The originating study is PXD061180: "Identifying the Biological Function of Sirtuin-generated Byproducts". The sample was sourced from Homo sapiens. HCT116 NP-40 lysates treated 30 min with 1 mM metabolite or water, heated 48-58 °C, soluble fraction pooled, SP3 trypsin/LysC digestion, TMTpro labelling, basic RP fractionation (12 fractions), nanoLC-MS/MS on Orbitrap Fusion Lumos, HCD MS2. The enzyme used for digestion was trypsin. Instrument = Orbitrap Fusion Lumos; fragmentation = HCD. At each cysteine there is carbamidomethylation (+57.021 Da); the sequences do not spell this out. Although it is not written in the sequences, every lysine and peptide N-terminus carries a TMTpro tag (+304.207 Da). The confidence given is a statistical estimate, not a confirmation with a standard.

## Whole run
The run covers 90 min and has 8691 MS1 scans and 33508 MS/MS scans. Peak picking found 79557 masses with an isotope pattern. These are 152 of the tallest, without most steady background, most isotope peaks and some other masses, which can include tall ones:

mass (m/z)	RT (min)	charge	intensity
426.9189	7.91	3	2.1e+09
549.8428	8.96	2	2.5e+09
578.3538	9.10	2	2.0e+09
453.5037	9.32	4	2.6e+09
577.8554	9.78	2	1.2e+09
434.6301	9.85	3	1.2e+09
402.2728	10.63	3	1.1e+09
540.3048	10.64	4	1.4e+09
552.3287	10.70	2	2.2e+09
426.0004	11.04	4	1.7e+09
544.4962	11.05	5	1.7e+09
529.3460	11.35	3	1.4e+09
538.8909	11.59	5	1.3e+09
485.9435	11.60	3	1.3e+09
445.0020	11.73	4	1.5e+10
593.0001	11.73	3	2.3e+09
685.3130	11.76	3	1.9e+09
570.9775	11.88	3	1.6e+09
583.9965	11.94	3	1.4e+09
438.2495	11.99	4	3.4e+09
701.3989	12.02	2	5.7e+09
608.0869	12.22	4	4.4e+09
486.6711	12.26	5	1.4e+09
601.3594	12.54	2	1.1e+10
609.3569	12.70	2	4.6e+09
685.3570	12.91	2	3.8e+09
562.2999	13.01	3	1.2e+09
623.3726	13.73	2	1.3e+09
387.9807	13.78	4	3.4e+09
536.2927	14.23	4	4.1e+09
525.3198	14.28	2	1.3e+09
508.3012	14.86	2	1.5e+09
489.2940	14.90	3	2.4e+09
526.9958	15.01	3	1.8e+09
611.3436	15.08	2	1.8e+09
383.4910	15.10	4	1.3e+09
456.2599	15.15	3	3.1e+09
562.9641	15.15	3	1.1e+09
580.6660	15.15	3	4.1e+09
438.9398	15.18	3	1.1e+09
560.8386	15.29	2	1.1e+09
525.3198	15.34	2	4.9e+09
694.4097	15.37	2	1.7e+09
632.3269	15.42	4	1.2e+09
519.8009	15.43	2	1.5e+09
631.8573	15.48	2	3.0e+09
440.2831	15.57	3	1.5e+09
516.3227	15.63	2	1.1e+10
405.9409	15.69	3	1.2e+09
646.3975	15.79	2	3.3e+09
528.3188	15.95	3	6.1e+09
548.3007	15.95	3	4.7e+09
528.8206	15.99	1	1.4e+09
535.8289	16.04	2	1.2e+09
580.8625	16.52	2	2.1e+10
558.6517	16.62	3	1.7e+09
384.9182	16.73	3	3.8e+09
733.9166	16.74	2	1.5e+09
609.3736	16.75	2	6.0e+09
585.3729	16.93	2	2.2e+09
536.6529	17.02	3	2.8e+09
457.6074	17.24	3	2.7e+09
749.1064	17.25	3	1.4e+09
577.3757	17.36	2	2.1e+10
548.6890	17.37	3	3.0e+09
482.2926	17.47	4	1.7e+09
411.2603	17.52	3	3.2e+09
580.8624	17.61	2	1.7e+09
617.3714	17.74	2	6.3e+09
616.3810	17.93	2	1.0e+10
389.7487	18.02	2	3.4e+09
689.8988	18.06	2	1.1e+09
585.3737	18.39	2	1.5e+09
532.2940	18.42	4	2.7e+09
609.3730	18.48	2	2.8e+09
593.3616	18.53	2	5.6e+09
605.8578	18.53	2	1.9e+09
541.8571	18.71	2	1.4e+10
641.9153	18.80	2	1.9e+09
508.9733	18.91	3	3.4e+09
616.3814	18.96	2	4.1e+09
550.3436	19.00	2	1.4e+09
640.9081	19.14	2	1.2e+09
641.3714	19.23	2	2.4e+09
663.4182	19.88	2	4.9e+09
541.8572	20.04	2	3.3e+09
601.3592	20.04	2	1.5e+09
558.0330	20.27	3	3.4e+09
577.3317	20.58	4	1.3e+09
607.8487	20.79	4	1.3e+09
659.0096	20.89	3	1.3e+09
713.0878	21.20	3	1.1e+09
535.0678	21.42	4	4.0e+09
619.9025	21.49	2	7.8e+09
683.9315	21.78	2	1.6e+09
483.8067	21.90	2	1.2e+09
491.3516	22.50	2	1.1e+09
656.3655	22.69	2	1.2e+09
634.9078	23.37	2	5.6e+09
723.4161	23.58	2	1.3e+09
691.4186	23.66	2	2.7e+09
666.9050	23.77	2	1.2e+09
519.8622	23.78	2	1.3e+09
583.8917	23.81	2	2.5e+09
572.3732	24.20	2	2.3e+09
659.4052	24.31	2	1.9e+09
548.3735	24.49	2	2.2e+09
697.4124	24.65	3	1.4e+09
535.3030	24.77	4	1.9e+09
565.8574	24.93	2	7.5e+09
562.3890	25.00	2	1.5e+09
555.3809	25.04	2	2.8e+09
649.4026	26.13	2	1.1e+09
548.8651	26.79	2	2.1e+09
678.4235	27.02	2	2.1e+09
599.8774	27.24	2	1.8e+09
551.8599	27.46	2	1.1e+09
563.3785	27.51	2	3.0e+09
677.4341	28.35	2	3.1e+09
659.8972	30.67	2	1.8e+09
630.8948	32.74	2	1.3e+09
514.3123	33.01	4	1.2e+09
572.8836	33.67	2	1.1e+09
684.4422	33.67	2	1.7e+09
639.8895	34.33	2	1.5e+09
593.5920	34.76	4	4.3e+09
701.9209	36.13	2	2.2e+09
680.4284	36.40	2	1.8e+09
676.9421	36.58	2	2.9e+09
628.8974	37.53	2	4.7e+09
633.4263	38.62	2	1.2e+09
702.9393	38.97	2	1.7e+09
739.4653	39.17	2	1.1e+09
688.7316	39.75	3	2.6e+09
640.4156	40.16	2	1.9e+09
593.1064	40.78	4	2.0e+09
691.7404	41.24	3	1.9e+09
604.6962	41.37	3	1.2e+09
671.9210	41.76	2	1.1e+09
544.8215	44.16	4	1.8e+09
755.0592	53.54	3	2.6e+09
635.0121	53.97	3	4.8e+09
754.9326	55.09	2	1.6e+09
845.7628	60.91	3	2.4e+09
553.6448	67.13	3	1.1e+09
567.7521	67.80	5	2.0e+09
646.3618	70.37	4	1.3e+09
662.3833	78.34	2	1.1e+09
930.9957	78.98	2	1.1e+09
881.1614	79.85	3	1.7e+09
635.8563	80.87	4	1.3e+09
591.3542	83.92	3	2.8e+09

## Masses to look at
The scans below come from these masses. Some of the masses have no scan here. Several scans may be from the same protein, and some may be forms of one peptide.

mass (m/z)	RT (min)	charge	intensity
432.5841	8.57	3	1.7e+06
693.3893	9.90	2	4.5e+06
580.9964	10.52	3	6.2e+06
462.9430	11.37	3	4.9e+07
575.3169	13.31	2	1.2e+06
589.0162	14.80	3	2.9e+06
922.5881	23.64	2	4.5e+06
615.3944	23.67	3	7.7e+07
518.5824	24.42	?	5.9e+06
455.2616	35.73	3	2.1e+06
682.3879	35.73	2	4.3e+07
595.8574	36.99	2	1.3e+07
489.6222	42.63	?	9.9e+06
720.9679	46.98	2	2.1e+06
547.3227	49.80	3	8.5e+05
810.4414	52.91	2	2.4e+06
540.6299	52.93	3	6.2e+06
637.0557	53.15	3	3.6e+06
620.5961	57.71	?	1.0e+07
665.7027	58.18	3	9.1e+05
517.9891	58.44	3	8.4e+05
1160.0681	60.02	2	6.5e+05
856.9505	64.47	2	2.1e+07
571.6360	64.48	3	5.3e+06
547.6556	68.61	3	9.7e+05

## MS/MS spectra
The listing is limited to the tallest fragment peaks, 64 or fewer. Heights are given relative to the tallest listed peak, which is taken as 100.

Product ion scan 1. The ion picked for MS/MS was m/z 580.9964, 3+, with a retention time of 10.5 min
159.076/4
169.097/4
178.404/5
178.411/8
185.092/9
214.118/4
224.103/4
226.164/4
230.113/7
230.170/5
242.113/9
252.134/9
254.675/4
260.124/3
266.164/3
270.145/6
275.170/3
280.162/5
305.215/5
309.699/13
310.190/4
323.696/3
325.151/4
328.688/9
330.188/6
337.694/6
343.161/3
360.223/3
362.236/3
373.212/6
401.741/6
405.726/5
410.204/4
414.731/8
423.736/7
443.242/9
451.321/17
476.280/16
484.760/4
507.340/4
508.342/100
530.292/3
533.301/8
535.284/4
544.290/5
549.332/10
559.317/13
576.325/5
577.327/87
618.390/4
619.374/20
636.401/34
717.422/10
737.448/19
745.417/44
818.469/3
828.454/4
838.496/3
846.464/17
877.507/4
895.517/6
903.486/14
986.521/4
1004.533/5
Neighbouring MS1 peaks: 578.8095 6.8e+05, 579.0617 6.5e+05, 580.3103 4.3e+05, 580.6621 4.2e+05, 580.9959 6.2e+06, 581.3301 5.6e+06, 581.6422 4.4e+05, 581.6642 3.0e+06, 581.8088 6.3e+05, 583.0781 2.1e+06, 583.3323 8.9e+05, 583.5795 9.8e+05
Top candidate: GNTPATGTTQGK
Certainty: 99%
Other contenders: none found
Ion assignments:
y1 451.321
y1^2+ 226.164
y2 508.342
y2^2+ 254.675
y3 636.401
y4 737.448
y5 838.496
y6 895.517
b1 362.236
b2 476.280
b3 577.327
b5 745.417
b6 846.464
b7 903.486
b8 1004.533
y3-H2O 618.390
y3-NH3 619.374
y3-NH3^2+ 310.190
y4-H2O^2+ 360.223
y6-H2O 877.507
b3-H2O 559.317
b6-H2O 828.454
b8-H2O 986.521
a3 549.332
a5 717.422
a6 818.469
internal-TG 159.076
internal-PA 169.097
internal-TQ 230.113
internal-TGT-H2O 242.113
internal-TPA-H2O 252.134
internal-TGT 260.124
internal-TPA 270.145
intact tag 305.215

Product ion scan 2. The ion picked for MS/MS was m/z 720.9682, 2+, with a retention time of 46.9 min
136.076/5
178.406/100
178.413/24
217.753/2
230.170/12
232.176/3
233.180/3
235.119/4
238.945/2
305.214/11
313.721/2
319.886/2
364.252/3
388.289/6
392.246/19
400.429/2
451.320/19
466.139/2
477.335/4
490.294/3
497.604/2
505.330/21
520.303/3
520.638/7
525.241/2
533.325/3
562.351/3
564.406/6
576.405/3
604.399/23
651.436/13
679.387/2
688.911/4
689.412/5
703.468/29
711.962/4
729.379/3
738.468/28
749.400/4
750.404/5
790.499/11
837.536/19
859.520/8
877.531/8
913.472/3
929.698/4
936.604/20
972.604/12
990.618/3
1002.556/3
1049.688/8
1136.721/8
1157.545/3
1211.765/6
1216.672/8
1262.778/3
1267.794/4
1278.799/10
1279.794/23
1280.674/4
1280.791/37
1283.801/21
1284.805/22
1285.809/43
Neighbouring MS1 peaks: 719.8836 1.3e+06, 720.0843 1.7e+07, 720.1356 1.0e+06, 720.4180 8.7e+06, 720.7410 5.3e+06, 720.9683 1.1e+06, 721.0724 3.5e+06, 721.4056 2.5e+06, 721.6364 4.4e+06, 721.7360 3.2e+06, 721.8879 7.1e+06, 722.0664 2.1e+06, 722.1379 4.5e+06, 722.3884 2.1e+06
Top candidate: SIVVSSLK
Certainty: 99%
Other contenders: none found
Ion assignments:
y1 451.320
y2 564.406
y3 651.436
y4 738.468
y5 837.536
y6 936.604
y7 1049.688
b1 392.246
b2 505.330
b3 604.399
b4 703.468
b5 790.499
b6 877.531
b7 990.618
b6-H2O 859.520
b7-H2O 972.604
a1 364.252
a2 477.335
a3 576.405
parent-H2O^2+ 711.962
intact tag 305.214

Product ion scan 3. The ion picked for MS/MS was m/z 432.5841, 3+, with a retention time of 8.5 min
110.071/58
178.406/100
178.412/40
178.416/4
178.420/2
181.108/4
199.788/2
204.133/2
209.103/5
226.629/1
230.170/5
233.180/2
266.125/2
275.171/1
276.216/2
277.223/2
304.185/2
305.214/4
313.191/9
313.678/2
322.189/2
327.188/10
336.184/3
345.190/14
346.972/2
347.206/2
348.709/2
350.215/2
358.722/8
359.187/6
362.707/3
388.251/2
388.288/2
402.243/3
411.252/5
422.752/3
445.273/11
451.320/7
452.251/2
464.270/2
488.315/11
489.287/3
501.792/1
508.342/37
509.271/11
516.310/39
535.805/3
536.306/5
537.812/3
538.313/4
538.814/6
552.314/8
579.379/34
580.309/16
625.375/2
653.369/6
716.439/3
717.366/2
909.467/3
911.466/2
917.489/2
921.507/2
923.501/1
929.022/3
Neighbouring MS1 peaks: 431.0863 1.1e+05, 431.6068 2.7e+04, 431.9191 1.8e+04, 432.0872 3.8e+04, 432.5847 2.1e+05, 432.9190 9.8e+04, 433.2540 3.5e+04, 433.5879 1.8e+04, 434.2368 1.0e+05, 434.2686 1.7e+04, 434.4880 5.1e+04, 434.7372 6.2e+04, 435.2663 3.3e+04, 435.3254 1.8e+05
Top candidate: M(ox)GAHAGK
Certainty: 99%
Other contenders: none found
Ion assignments:
y1 451.320
y2 508.342
y3 579.379
y4 716.439
y4^2+ 358.722
y6^2+ 422.752
b1 452.251
b2 509.271
b3 580.309
b4 717.366
b4^2+ 359.187
b2-CH4SO 445.273
b3-CH4SO 516.310
b4-CH4SO 653.369
a3 552.314
parent-CH4SO^3+ 411.252
internal-GAH 266.125
imm H 110.071
intact tag 305.214

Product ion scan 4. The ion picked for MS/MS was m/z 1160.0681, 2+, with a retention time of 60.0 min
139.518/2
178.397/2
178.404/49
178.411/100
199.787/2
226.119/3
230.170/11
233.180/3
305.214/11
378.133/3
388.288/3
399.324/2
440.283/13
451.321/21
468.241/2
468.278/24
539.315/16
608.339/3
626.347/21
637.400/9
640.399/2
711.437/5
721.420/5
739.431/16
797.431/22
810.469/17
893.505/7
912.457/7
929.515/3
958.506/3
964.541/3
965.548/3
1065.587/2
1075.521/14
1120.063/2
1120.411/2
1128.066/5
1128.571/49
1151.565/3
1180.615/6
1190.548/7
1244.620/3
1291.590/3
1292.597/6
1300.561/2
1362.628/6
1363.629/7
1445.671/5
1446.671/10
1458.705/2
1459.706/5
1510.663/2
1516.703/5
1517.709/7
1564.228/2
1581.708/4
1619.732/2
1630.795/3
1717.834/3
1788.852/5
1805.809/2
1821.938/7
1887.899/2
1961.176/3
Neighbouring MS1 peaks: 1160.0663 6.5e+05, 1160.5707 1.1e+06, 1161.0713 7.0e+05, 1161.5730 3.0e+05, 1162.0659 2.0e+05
Top candidate: YASIAM(ox)ATDYDCWK
Certainty: 99%
Other contenders: none found
Ion assignments:
y1 451.321
y2 637.400
y3 797.431
y4 912.457
y5 1075.521
y6 1190.548
y7 1291.590
y8 1362.628
b1 468.278
b2 539.315
b3 626.347
b4 739.431
b5 810.469
b9 1244.620
y9-CH4SO 1445.671
y10-CH4SO 1516.703
b3-H2O 608.339
b4-H2O 721.420
b6-CH4SO 893.505
b7-CH4SO 964.541
b8-CH4SO 1065.587
b9-CH4SO 1180.615
b11-CH4SO 1458.705
a1 440.283
a4 711.437
parent-CH4SO^2+ 1128.066
parent-NH3^2+ 1151.565
intact tag 305.214
b7-CH4SO 13C 965.548
y8 13C 1363.629
y10-CH4SO 13C 1517.709

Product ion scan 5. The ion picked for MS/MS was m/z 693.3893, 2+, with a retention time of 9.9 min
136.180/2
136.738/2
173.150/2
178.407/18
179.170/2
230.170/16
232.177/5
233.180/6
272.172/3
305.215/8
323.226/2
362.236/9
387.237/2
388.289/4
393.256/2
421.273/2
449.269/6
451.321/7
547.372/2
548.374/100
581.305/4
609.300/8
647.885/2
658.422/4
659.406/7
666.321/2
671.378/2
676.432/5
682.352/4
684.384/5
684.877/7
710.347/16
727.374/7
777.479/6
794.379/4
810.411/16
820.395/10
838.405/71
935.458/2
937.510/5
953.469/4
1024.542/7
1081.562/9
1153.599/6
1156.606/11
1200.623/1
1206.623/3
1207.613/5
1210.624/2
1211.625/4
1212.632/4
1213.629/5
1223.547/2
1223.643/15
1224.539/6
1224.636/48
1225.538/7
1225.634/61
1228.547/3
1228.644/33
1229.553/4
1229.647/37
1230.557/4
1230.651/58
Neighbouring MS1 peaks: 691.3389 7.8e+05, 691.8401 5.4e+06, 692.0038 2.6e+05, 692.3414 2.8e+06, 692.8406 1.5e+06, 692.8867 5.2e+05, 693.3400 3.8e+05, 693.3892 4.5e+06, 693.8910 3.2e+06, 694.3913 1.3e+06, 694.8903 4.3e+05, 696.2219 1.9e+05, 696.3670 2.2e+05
Top candidate: GSCTQPK
Certainty: 99%
Other contenders: none found
Ion assignments:
y1 451.321
y2 548.374
y3 676.432
y4 777.479
y5 937.510
y6 1024.542
b1 362.236
b2 449.269
b3 609.300
b4 710.347
b5 838.405
b6 935.458
y3-H2O 658.422
y3-NH3 659.406
b5-H2O 820.395
a2 421.273
a3 581.305
a4 682.352
a5 810.411
parent-H2O^2+ 684.384
parent-NH3^2+ 684.877
intact tag 305.215

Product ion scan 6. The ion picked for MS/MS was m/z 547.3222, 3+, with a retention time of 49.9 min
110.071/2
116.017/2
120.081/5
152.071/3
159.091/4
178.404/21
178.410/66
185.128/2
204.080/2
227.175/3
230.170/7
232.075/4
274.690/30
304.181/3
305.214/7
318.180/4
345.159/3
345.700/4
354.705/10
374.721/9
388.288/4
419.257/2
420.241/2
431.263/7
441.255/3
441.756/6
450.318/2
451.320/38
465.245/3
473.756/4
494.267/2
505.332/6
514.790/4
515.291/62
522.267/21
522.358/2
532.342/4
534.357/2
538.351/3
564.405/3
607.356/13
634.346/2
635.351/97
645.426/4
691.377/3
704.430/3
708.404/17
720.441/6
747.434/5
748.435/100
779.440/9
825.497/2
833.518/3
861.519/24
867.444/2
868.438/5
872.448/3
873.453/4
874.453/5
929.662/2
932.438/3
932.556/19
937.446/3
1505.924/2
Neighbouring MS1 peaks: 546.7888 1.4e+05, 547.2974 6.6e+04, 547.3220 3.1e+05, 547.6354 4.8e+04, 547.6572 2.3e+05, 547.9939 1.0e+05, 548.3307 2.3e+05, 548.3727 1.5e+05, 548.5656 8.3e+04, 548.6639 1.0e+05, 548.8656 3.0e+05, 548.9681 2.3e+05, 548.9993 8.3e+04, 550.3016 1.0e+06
Top candidate: CGLILACPK
Certainty: 99%
Other contenders: none found
Ion assignments:
y1 451.320
y2^2+ 274.690
y3 708.404
y3^2+ 354.705
y4 779.440
b1 465.245
b2 522.267
b3 635.351
b4 748.435
b5 861.519
b6 932.556
y3-NH3 691.377
a2 494.267
a3 607.356
a4 720.441
a5 833.518
internal-LA 185.128
internal-AC-CO 204.080
internal-LI 227.175
internal-AC 232.075
internal-LAC 345.159
intact tag 305.214

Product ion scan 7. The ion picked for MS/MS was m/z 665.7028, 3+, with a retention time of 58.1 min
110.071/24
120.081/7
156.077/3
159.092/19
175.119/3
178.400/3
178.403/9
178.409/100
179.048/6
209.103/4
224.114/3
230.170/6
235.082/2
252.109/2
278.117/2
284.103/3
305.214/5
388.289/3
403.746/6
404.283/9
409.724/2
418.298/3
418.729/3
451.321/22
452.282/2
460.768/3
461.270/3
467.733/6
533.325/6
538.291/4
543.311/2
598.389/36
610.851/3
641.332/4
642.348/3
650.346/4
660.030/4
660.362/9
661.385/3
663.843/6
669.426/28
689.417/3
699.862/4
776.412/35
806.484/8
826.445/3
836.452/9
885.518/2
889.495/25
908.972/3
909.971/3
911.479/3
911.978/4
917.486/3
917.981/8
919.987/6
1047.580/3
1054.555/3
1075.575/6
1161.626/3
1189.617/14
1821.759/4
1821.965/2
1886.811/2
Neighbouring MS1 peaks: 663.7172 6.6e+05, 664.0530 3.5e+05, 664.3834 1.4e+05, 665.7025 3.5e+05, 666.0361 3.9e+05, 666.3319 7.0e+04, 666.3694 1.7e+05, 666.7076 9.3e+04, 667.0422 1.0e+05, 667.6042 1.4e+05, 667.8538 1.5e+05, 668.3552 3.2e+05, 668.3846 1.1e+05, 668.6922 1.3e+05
Top candidate: VEQDLWNHAFK
Certainty: 99%
Other contenders: none found
Ion assignments:
y1 451.321
y2 598.389
y3 669.426
y4 806.484
y4^2+ 403.746
y5^2+ 460.768
b1 404.283
b2 533.325
b3 661.385
b4 776.412
b5 889.495
b6 1075.575
b7 1189.617
b8^2+ 663.843
a6 1047.580
a7 1161.626
parent-NH3^3+ 660.030
internal-HA 209.103
internal-NH-CO 224.114
internal-NH 252.109
imm H 110.071
imm F 120.081
imm W 159.092
intact tag 305.214
y5^2+ 13C 461.270

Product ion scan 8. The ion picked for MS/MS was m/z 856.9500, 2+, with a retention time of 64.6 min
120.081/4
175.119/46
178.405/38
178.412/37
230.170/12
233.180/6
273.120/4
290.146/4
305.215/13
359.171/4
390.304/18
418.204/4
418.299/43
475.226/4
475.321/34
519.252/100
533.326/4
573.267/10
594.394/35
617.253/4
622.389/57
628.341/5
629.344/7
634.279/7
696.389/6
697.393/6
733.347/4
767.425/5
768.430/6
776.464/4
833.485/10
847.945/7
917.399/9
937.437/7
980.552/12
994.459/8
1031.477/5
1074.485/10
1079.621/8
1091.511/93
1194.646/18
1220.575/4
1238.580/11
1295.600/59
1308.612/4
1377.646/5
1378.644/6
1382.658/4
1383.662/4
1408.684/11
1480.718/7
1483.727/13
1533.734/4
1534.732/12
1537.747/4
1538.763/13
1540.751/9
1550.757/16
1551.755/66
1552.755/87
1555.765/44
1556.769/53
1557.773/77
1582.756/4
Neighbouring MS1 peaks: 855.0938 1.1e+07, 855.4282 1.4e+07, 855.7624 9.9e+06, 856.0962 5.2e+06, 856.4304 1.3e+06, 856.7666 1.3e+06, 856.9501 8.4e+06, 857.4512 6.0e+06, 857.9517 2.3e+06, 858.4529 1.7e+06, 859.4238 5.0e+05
Top candidate: LGFPGGFVDTQDR
Certainty: 99%
Other contenders: none found
Ion assignments:
y1 175.119
y2 290.146
y3 418.204
y4 519.252
y5 634.279
y6 733.347
y8 937.437
y9 994.459
y10 1091.511
y11 1238.580
y12 1295.600
b1 418.299
b2 475.321
b3 622.389
b5 776.464
b6 833.485
b7 980.552
b8 1079.621
b9 1194.646
y2-NH3 273.120
y5-NH3 617.253
y10-NH3 1074.485
y11-H2O 1220.575
a1 390.304
a3 594.394
parent-H2O^2+ 847.945
internal-GFPG 359.171
internal-PGGFVD 573.267
imm F 120.081
intact tag 305.215

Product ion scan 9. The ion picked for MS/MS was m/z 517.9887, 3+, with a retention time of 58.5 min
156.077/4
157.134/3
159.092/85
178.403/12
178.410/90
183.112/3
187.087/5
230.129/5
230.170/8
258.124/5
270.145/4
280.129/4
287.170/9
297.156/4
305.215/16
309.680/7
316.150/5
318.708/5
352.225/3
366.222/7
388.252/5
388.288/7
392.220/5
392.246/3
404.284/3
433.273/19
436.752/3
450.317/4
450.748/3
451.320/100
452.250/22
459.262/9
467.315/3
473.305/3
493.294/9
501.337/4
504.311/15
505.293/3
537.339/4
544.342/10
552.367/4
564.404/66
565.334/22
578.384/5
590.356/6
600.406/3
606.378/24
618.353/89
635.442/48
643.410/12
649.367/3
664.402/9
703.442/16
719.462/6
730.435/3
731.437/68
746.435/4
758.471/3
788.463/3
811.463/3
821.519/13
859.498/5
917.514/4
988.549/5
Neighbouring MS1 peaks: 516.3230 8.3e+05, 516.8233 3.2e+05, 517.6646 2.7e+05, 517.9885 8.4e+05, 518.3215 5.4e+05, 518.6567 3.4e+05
Top candidate: QANIWALK
Certainty: 99%
Other contenders: none found
Ion assignments:
y1 451.320
y2 564.404
y3 635.442
y4 821.519
b1 433.273
b2 504.311
b3 618.353
b4 731.437
b5 917.514
b6 988.549
a3 590.356
a4 703.442
internal-WA-CO 230.129
internal-WA 258.124
imm W 159.092
intact tag 305.215

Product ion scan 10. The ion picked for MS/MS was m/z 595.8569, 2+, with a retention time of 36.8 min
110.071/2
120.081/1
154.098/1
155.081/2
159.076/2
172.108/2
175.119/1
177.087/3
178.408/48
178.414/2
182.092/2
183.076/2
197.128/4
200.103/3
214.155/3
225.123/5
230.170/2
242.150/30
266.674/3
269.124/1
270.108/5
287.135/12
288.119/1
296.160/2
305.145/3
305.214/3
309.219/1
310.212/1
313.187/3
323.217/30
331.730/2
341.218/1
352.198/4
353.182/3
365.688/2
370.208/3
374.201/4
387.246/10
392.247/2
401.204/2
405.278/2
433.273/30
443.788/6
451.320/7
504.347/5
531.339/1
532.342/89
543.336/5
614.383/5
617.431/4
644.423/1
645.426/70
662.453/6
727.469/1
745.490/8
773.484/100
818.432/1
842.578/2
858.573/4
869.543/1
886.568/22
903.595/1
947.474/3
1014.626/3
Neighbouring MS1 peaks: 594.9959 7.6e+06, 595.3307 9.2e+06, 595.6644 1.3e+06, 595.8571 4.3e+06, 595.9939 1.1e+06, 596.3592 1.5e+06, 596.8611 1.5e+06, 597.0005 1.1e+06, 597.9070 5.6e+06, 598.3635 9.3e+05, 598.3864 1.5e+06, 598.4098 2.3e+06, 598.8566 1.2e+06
Top candidate: QVLQLQAS
Certainty: 99%
Other contenders: none found
Ion assignments:
y2 177.087
y3 305.145
b1 433.273
b2 532.342
b3 645.426
b4 773.484
b5 886.568
b6 1014.626
y2-H2O 159.076
y3-H2O 287.135
y3-NH3 288.119
y4-NH3 401.204
b5-NH3 869.543
a1 405.278
a2 504.347
a3 617.431
a4 745.490
a5 858.573
internal-QA-CO 172.108
internal-QA 200.103
internal-LQ-CO 214.155
internal-LQ 242.150
internal-LQA 313.187
internal-VLQ 341.218
internal-QLQ 370.208
intact tag 305.214

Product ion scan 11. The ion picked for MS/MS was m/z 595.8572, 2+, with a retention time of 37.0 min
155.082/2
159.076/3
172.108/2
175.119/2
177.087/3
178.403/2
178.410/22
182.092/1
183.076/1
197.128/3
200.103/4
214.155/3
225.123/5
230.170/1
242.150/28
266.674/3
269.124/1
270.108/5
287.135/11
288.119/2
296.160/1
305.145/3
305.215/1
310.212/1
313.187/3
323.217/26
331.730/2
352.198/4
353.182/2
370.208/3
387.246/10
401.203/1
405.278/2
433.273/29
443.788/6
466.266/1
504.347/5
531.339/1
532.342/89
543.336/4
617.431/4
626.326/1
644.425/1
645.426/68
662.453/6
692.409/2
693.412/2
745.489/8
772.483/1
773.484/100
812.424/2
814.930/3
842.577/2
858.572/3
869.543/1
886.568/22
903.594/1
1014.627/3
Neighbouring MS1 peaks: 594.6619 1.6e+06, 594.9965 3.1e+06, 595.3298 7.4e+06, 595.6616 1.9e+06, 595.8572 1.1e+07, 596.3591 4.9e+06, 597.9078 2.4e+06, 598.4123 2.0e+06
The same precursor as scan 10 and at about the same time. The peaks in common include that scan's b1, b2, b3, b4, b5, b6, y2 and y3.
Top candidate: QVLQLQAS
Certainty: 99%
Other contenders: none found
Ion assignments:
y2 177.087
y3 305.145
b1 433.273
b2 532.342
b3 645.426
b4 773.484
b5 886.568
b6 1014.627
y2-H2O 159.076
y3-H2O 287.135
y3-NH3 288.119
y4-NH3 401.203
b5-NH3 869.543
a1 405.278
a2 504.347
a3 617.431
a4 745.489
a5 858.572
internal-QA-CO 172.108
internal-QA 200.103
internal-LQ-CO 214.155
internal-LQ 242.150
internal-LQA 313.187
internal-QLQ 370.208
intact tag 305.215

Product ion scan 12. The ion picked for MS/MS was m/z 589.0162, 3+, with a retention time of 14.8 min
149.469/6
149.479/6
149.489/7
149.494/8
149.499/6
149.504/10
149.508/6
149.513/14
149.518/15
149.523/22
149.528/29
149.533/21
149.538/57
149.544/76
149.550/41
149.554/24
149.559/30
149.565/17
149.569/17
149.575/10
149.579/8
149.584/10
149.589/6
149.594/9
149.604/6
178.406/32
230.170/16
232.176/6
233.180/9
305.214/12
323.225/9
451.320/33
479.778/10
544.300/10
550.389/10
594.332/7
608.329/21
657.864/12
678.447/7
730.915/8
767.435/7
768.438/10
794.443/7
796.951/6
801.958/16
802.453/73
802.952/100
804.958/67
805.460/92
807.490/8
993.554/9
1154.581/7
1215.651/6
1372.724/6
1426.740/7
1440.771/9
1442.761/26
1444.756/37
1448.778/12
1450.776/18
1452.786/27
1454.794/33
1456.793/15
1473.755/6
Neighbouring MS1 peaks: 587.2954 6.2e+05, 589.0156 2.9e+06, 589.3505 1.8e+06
Top candidate: no confident match

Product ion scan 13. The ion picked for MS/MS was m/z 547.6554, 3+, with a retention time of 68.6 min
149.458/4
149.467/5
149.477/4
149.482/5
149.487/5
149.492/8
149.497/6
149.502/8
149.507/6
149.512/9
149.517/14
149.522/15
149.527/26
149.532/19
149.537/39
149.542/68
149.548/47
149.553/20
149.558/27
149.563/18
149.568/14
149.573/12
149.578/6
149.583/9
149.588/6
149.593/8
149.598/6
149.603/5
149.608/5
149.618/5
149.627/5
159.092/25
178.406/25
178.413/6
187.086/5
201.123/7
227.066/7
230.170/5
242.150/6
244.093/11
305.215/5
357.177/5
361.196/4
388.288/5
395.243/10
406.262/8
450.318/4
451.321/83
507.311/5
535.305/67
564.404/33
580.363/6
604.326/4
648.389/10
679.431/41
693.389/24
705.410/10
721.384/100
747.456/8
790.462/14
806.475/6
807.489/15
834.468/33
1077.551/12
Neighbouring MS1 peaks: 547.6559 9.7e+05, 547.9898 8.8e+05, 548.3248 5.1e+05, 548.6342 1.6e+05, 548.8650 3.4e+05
Top candidate: TEWLQDLK
Certainty: 99%
Other contenders: none found
Ion assignments:
y1 451.321
y2 564.404
y3 679.431
y4 807.489
b1 406.262
b2 535.305
b3 721.384
b4 834.468
b6 1077.551
y4-NH3 790.462
y4-H2O^2+ 395.243
a2 507.311
a3 693.389
a4 806.475
internal-LQ 242.150
internal-QD 244.093
internal-LQD 357.177
imm W 159.092
intact tag 305.215

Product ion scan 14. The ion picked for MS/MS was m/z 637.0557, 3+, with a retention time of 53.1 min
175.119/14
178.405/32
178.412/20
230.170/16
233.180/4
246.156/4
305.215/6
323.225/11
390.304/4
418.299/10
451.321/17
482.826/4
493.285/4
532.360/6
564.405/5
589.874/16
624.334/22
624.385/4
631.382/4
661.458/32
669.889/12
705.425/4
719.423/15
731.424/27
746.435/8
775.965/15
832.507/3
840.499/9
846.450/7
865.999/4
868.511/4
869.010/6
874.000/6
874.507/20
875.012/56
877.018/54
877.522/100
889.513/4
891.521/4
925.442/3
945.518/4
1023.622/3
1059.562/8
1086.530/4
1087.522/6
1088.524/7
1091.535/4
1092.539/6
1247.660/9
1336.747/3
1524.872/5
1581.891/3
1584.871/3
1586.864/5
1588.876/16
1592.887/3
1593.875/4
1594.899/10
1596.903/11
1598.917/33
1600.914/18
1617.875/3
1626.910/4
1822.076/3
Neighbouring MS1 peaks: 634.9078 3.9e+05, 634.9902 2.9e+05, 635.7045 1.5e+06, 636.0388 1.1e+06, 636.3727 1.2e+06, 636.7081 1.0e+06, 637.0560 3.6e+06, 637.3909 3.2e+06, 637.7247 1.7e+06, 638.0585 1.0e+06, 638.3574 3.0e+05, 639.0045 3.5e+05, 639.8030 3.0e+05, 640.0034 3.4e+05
Top candidate: IKNVDCVLLAR
Certainty: 99%
Other contenders: none found
Ion assignments:
y1 175.119
y2 246.156
y6 731.424
y7 846.450
y8 945.518
y9 1059.562
y10^2+ 746.435
b1 418.299
b3^2+ 482.826
b4^2+ 532.360
b5^2+ 589.874
b6^2+ 669.889
b7^2+ 719.423
b8^2+ 775.965
b9^2+ 832.507
a1 390.304
parent-NH3^3+ 631.382
intact tag 305.215

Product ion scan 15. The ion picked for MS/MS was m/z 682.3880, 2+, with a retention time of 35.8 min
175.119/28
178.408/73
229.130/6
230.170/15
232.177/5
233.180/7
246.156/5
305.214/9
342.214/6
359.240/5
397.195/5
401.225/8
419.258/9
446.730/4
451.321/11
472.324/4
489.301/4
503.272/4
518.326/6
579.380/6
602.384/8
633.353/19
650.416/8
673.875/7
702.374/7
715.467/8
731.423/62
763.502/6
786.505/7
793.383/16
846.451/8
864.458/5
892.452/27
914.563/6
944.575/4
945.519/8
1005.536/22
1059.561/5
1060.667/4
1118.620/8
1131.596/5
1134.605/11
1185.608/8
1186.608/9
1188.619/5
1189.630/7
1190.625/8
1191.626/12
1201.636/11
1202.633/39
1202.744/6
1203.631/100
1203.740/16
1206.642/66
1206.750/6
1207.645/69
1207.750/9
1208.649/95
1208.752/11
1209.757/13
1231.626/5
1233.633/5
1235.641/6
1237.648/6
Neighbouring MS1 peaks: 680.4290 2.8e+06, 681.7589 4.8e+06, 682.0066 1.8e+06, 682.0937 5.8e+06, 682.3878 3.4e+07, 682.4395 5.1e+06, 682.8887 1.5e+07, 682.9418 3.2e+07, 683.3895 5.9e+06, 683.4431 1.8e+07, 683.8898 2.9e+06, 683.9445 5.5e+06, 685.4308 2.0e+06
Compared with scan 14, the neutral mass is about 545.38 Da lighter. The peaks in common include that scan's y1, y2, y6, y7 and y8.
Top candidate: NVDCVLLAR
Certainty: 99%
Other contenders: none found
Ion assignments:
y1 175.119
y2 246.156
y3 359.240
y4 472.324
y6 731.423
y7 846.451
y8 945.519
b1 419.258
b2 518.326
b3 633.353
b4 793.383
b5 892.452
b6 1005.536
b7 1118.620
y2-NH3 229.130
y3-NH3 342.214
a5 864.458
parent-NH3^2+ 673.875
intact tag 305.214

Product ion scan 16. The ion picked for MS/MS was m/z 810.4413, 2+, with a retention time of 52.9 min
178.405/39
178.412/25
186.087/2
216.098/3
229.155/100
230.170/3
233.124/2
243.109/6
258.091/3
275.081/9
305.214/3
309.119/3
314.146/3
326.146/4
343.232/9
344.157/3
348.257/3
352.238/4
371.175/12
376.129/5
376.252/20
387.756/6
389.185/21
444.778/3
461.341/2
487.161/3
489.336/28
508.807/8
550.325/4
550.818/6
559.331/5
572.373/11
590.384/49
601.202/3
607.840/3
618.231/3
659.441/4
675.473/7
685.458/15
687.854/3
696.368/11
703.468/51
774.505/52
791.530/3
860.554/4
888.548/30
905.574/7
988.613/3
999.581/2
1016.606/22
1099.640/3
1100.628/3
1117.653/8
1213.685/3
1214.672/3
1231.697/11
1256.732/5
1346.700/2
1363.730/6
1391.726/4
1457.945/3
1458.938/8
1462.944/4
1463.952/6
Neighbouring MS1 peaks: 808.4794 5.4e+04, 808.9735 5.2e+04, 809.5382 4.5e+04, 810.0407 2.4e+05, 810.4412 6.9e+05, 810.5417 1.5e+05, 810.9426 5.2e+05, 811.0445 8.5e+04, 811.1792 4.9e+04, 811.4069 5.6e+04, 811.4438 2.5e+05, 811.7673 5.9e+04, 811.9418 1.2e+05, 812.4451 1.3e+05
Top candidate: AITIANQTNCPL
Certainty: 99%
Other contenders: none found
Ion assignments:
y2 229.155
y3 389.185
b1 376.252
b2 489.336
b3 590.384
b4 703.468
b5 774.505
b6 888.548
b7 1016.606
b8 1117.653
b9 1231.697
b10 1391.726
y3-H2O 371.175
b3-H2O 572.373
b4-H2O 685.458
b7-NH3 999.581
b8-H2O 1099.640
b8-NH3 1100.628
b9-H2O 1213.685
b9-NH3 1214.672
a1 348.257
a2 461.341
a4 675.473
a6 860.554
a7 988.613
a10 1363.730
internal-AN 186.087
internal-TN 216.098
internal-NQ 243.109
internal-CP 258.091
internal-NC 275.081
internal-ANQ 314.146
internal-NQT-H2O 326.146
internal-NQT 344.157
internal-TNC 376.129
intact tag 305.214

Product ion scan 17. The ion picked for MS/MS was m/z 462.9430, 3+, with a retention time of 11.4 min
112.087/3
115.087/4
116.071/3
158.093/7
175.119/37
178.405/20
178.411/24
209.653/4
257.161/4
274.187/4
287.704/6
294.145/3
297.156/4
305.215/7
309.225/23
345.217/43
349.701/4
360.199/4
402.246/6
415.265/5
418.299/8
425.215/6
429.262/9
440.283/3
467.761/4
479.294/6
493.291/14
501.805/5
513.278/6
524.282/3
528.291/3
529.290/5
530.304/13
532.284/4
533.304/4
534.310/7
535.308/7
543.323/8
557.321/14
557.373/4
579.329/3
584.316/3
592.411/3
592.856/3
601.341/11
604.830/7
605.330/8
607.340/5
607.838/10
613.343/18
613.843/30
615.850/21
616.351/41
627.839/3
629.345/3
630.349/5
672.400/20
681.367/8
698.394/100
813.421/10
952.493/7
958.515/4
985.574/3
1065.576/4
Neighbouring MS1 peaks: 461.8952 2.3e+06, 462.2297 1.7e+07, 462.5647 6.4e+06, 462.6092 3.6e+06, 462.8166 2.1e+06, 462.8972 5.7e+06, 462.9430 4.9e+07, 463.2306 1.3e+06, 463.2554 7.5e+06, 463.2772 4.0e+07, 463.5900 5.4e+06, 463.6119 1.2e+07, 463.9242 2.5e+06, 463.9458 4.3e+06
Top candidate: LRDPAQQVR
Certainty: 99%
Other contenders: none found
Ion assignments:
y1 175.119
y2 274.187
y3 402.246
y4 530.304
y5 601.341
y6 698.394
y6^2+ 349.701
y7 813.421
b1 418.299
b2^2+ 287.704
b3^2+ 345.217
b5^2+ 429.262
b6 985.574
b6^2+ 493.291
b7^2+ 557.321
y1-NH3 158.093
y2-NH3 257.161
y4-NH3 513.278
y5-NH3 584.316
y6-NH3 681.367
y8-NH3 952.493
b2-NH3 557.373
b3-NH3 672.400
internal-PAQ 297.156
internal-PAQQ 425.215
internal-PAQQV 524.282
imm R-NH3 112.087
intact tag 305.215

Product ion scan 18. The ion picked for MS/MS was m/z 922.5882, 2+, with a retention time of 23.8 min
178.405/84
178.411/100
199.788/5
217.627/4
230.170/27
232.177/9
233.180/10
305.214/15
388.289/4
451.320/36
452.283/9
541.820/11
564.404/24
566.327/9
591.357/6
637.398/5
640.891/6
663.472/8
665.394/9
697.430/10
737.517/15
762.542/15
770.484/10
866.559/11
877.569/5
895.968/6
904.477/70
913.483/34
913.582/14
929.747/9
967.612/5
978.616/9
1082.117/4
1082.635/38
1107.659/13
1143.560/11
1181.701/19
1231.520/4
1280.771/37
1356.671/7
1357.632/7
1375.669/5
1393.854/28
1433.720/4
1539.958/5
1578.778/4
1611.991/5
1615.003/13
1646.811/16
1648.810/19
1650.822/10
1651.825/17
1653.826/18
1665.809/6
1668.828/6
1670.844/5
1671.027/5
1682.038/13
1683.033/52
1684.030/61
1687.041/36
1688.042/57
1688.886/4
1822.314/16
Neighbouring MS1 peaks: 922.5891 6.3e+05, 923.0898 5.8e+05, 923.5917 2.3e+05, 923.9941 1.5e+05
Top candidate: KETDVVLK
Certainty: 99%
Other contenders: none found
Ion assignments:
y1 451.320
y2 564.404
y3 663.472
y4 762.542
y5 877.569
y6 978.616
y7 1107.659
b1 737.517
b2 866.559
b3 967.612
b4 1082.635
b4^2+ 541.820
b5 1181.701
b5^2+ 591.357
b6 1280.771
b6^2+ 640.891
b7 1393.854
b7^2+ 697.430
parent-H2O^2+ 913.582
intact tag 305.214

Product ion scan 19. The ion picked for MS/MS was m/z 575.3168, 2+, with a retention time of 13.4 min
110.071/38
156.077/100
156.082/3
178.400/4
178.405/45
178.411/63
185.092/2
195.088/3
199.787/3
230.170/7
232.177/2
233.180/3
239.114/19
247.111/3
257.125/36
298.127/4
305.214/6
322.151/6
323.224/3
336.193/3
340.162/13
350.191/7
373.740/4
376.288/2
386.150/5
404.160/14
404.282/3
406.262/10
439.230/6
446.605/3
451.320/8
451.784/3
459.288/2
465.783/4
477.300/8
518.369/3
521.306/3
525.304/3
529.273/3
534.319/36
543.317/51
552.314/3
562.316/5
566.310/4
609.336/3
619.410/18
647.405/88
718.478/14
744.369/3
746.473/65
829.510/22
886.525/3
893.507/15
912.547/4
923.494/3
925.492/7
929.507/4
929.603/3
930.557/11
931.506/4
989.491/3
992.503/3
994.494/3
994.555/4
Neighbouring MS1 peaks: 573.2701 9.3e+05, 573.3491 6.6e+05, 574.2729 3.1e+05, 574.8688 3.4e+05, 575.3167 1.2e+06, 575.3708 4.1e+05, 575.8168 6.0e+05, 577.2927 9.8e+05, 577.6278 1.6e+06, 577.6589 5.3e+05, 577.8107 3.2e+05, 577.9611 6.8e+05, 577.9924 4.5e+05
Top candidate: TAGLVM(ox)TH
Certainty: 99%
Other contenders: none found
Ion assignments:
y1 156.077
y2 257.125
y3 404.160
y7 744.369
b1 406.262
b2 477.300
b3 534.319
b4 647.405
b5 746.473
b6 893.507
b7 994.555
y2-H2O 239.114
y3-CH4SO 340.162
y3-H2O 386.150
y4-CH4SO 439.230
y5-CH4SO 552.314
y6-CH4SO 609.336
b2-H2O 459.288
b6-CH4SO 829.510
b7-CH4SO 930.557
a4 619.410
a5 718.478
parent-CH4SO^2+ 543.317
parent-H2O^2+ 566.310
internal-VM(ox) 247.111
imm H 110.071
intact tag 305.214

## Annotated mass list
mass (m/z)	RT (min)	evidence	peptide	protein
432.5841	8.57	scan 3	M(ox)GAHAGK	RBM22
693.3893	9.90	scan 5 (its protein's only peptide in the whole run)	GSCTQPK	KDM3A (rests on one peptide)
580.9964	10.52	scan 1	GNTPATGTTQGK	RRBP1
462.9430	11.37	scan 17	LRDPAQQVR	NCAPD2
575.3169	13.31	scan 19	TAGLVM(ox)TH	NCAPD2
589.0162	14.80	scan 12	unknown	-
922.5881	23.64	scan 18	KETDVVLK	AKAP12
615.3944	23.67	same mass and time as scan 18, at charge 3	KETDVVLK	AKAP12
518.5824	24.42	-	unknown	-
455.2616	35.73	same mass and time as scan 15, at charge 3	NVDCVLLAR	MTAP
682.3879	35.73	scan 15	NVDCVLLAR	MTAP
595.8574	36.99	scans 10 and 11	QVLQLQAS	RRBP1
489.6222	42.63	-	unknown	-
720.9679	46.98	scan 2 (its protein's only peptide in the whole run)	SIVVSSLK	TTI1 (rests on one peptide)
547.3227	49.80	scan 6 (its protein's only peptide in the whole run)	CGLILACPK	TMEM92 (rests on one peptide)
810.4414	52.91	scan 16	AITIANQTNCPL	DPYSL2
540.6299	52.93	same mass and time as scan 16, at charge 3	AITIANQTNCPL	DPYSL2
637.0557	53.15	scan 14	IKNVDCVLLAR	MTAP
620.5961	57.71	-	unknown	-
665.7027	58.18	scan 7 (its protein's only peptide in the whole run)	VEQDLWNHAFK	SMG7 (rests on one peptide)
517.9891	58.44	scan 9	QANIWALK	MTAP
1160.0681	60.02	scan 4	YASIAM(ox)ATDYDCWK	MTAP
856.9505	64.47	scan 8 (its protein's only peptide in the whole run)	LGFPGGFVDTQDR	NUDT16 (rests on one peptide)
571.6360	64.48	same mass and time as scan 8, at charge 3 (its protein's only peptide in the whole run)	LGFPGGFVDTQDR	NUDT16 (rests on one peptide)
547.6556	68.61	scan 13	TEWLQDLK	RRBP1

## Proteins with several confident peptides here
- Scans 1, 10, 11 and 13: 3 peptides of Ribosome-binding protein 1 (RRBP1, Q9P2E9). These scans cover residues 189-200, 865-872 and 1083-1090 of its 1410 residues.
- Scans 4, 9, 14 and 15: 4 peptides of S-methyl-5'-thioadenosine phosphorylase (MTAP, Q13126). These scans cover residues 50-60, 75-82 and 212-225 of its 283 residues.
- Scans 17 and 19: 2 peptides of Condensin complex subunit 1 (NCAPD2, Q15021). These scans cover residues 1101-1109 and 1111-1118 of its 1401 residues.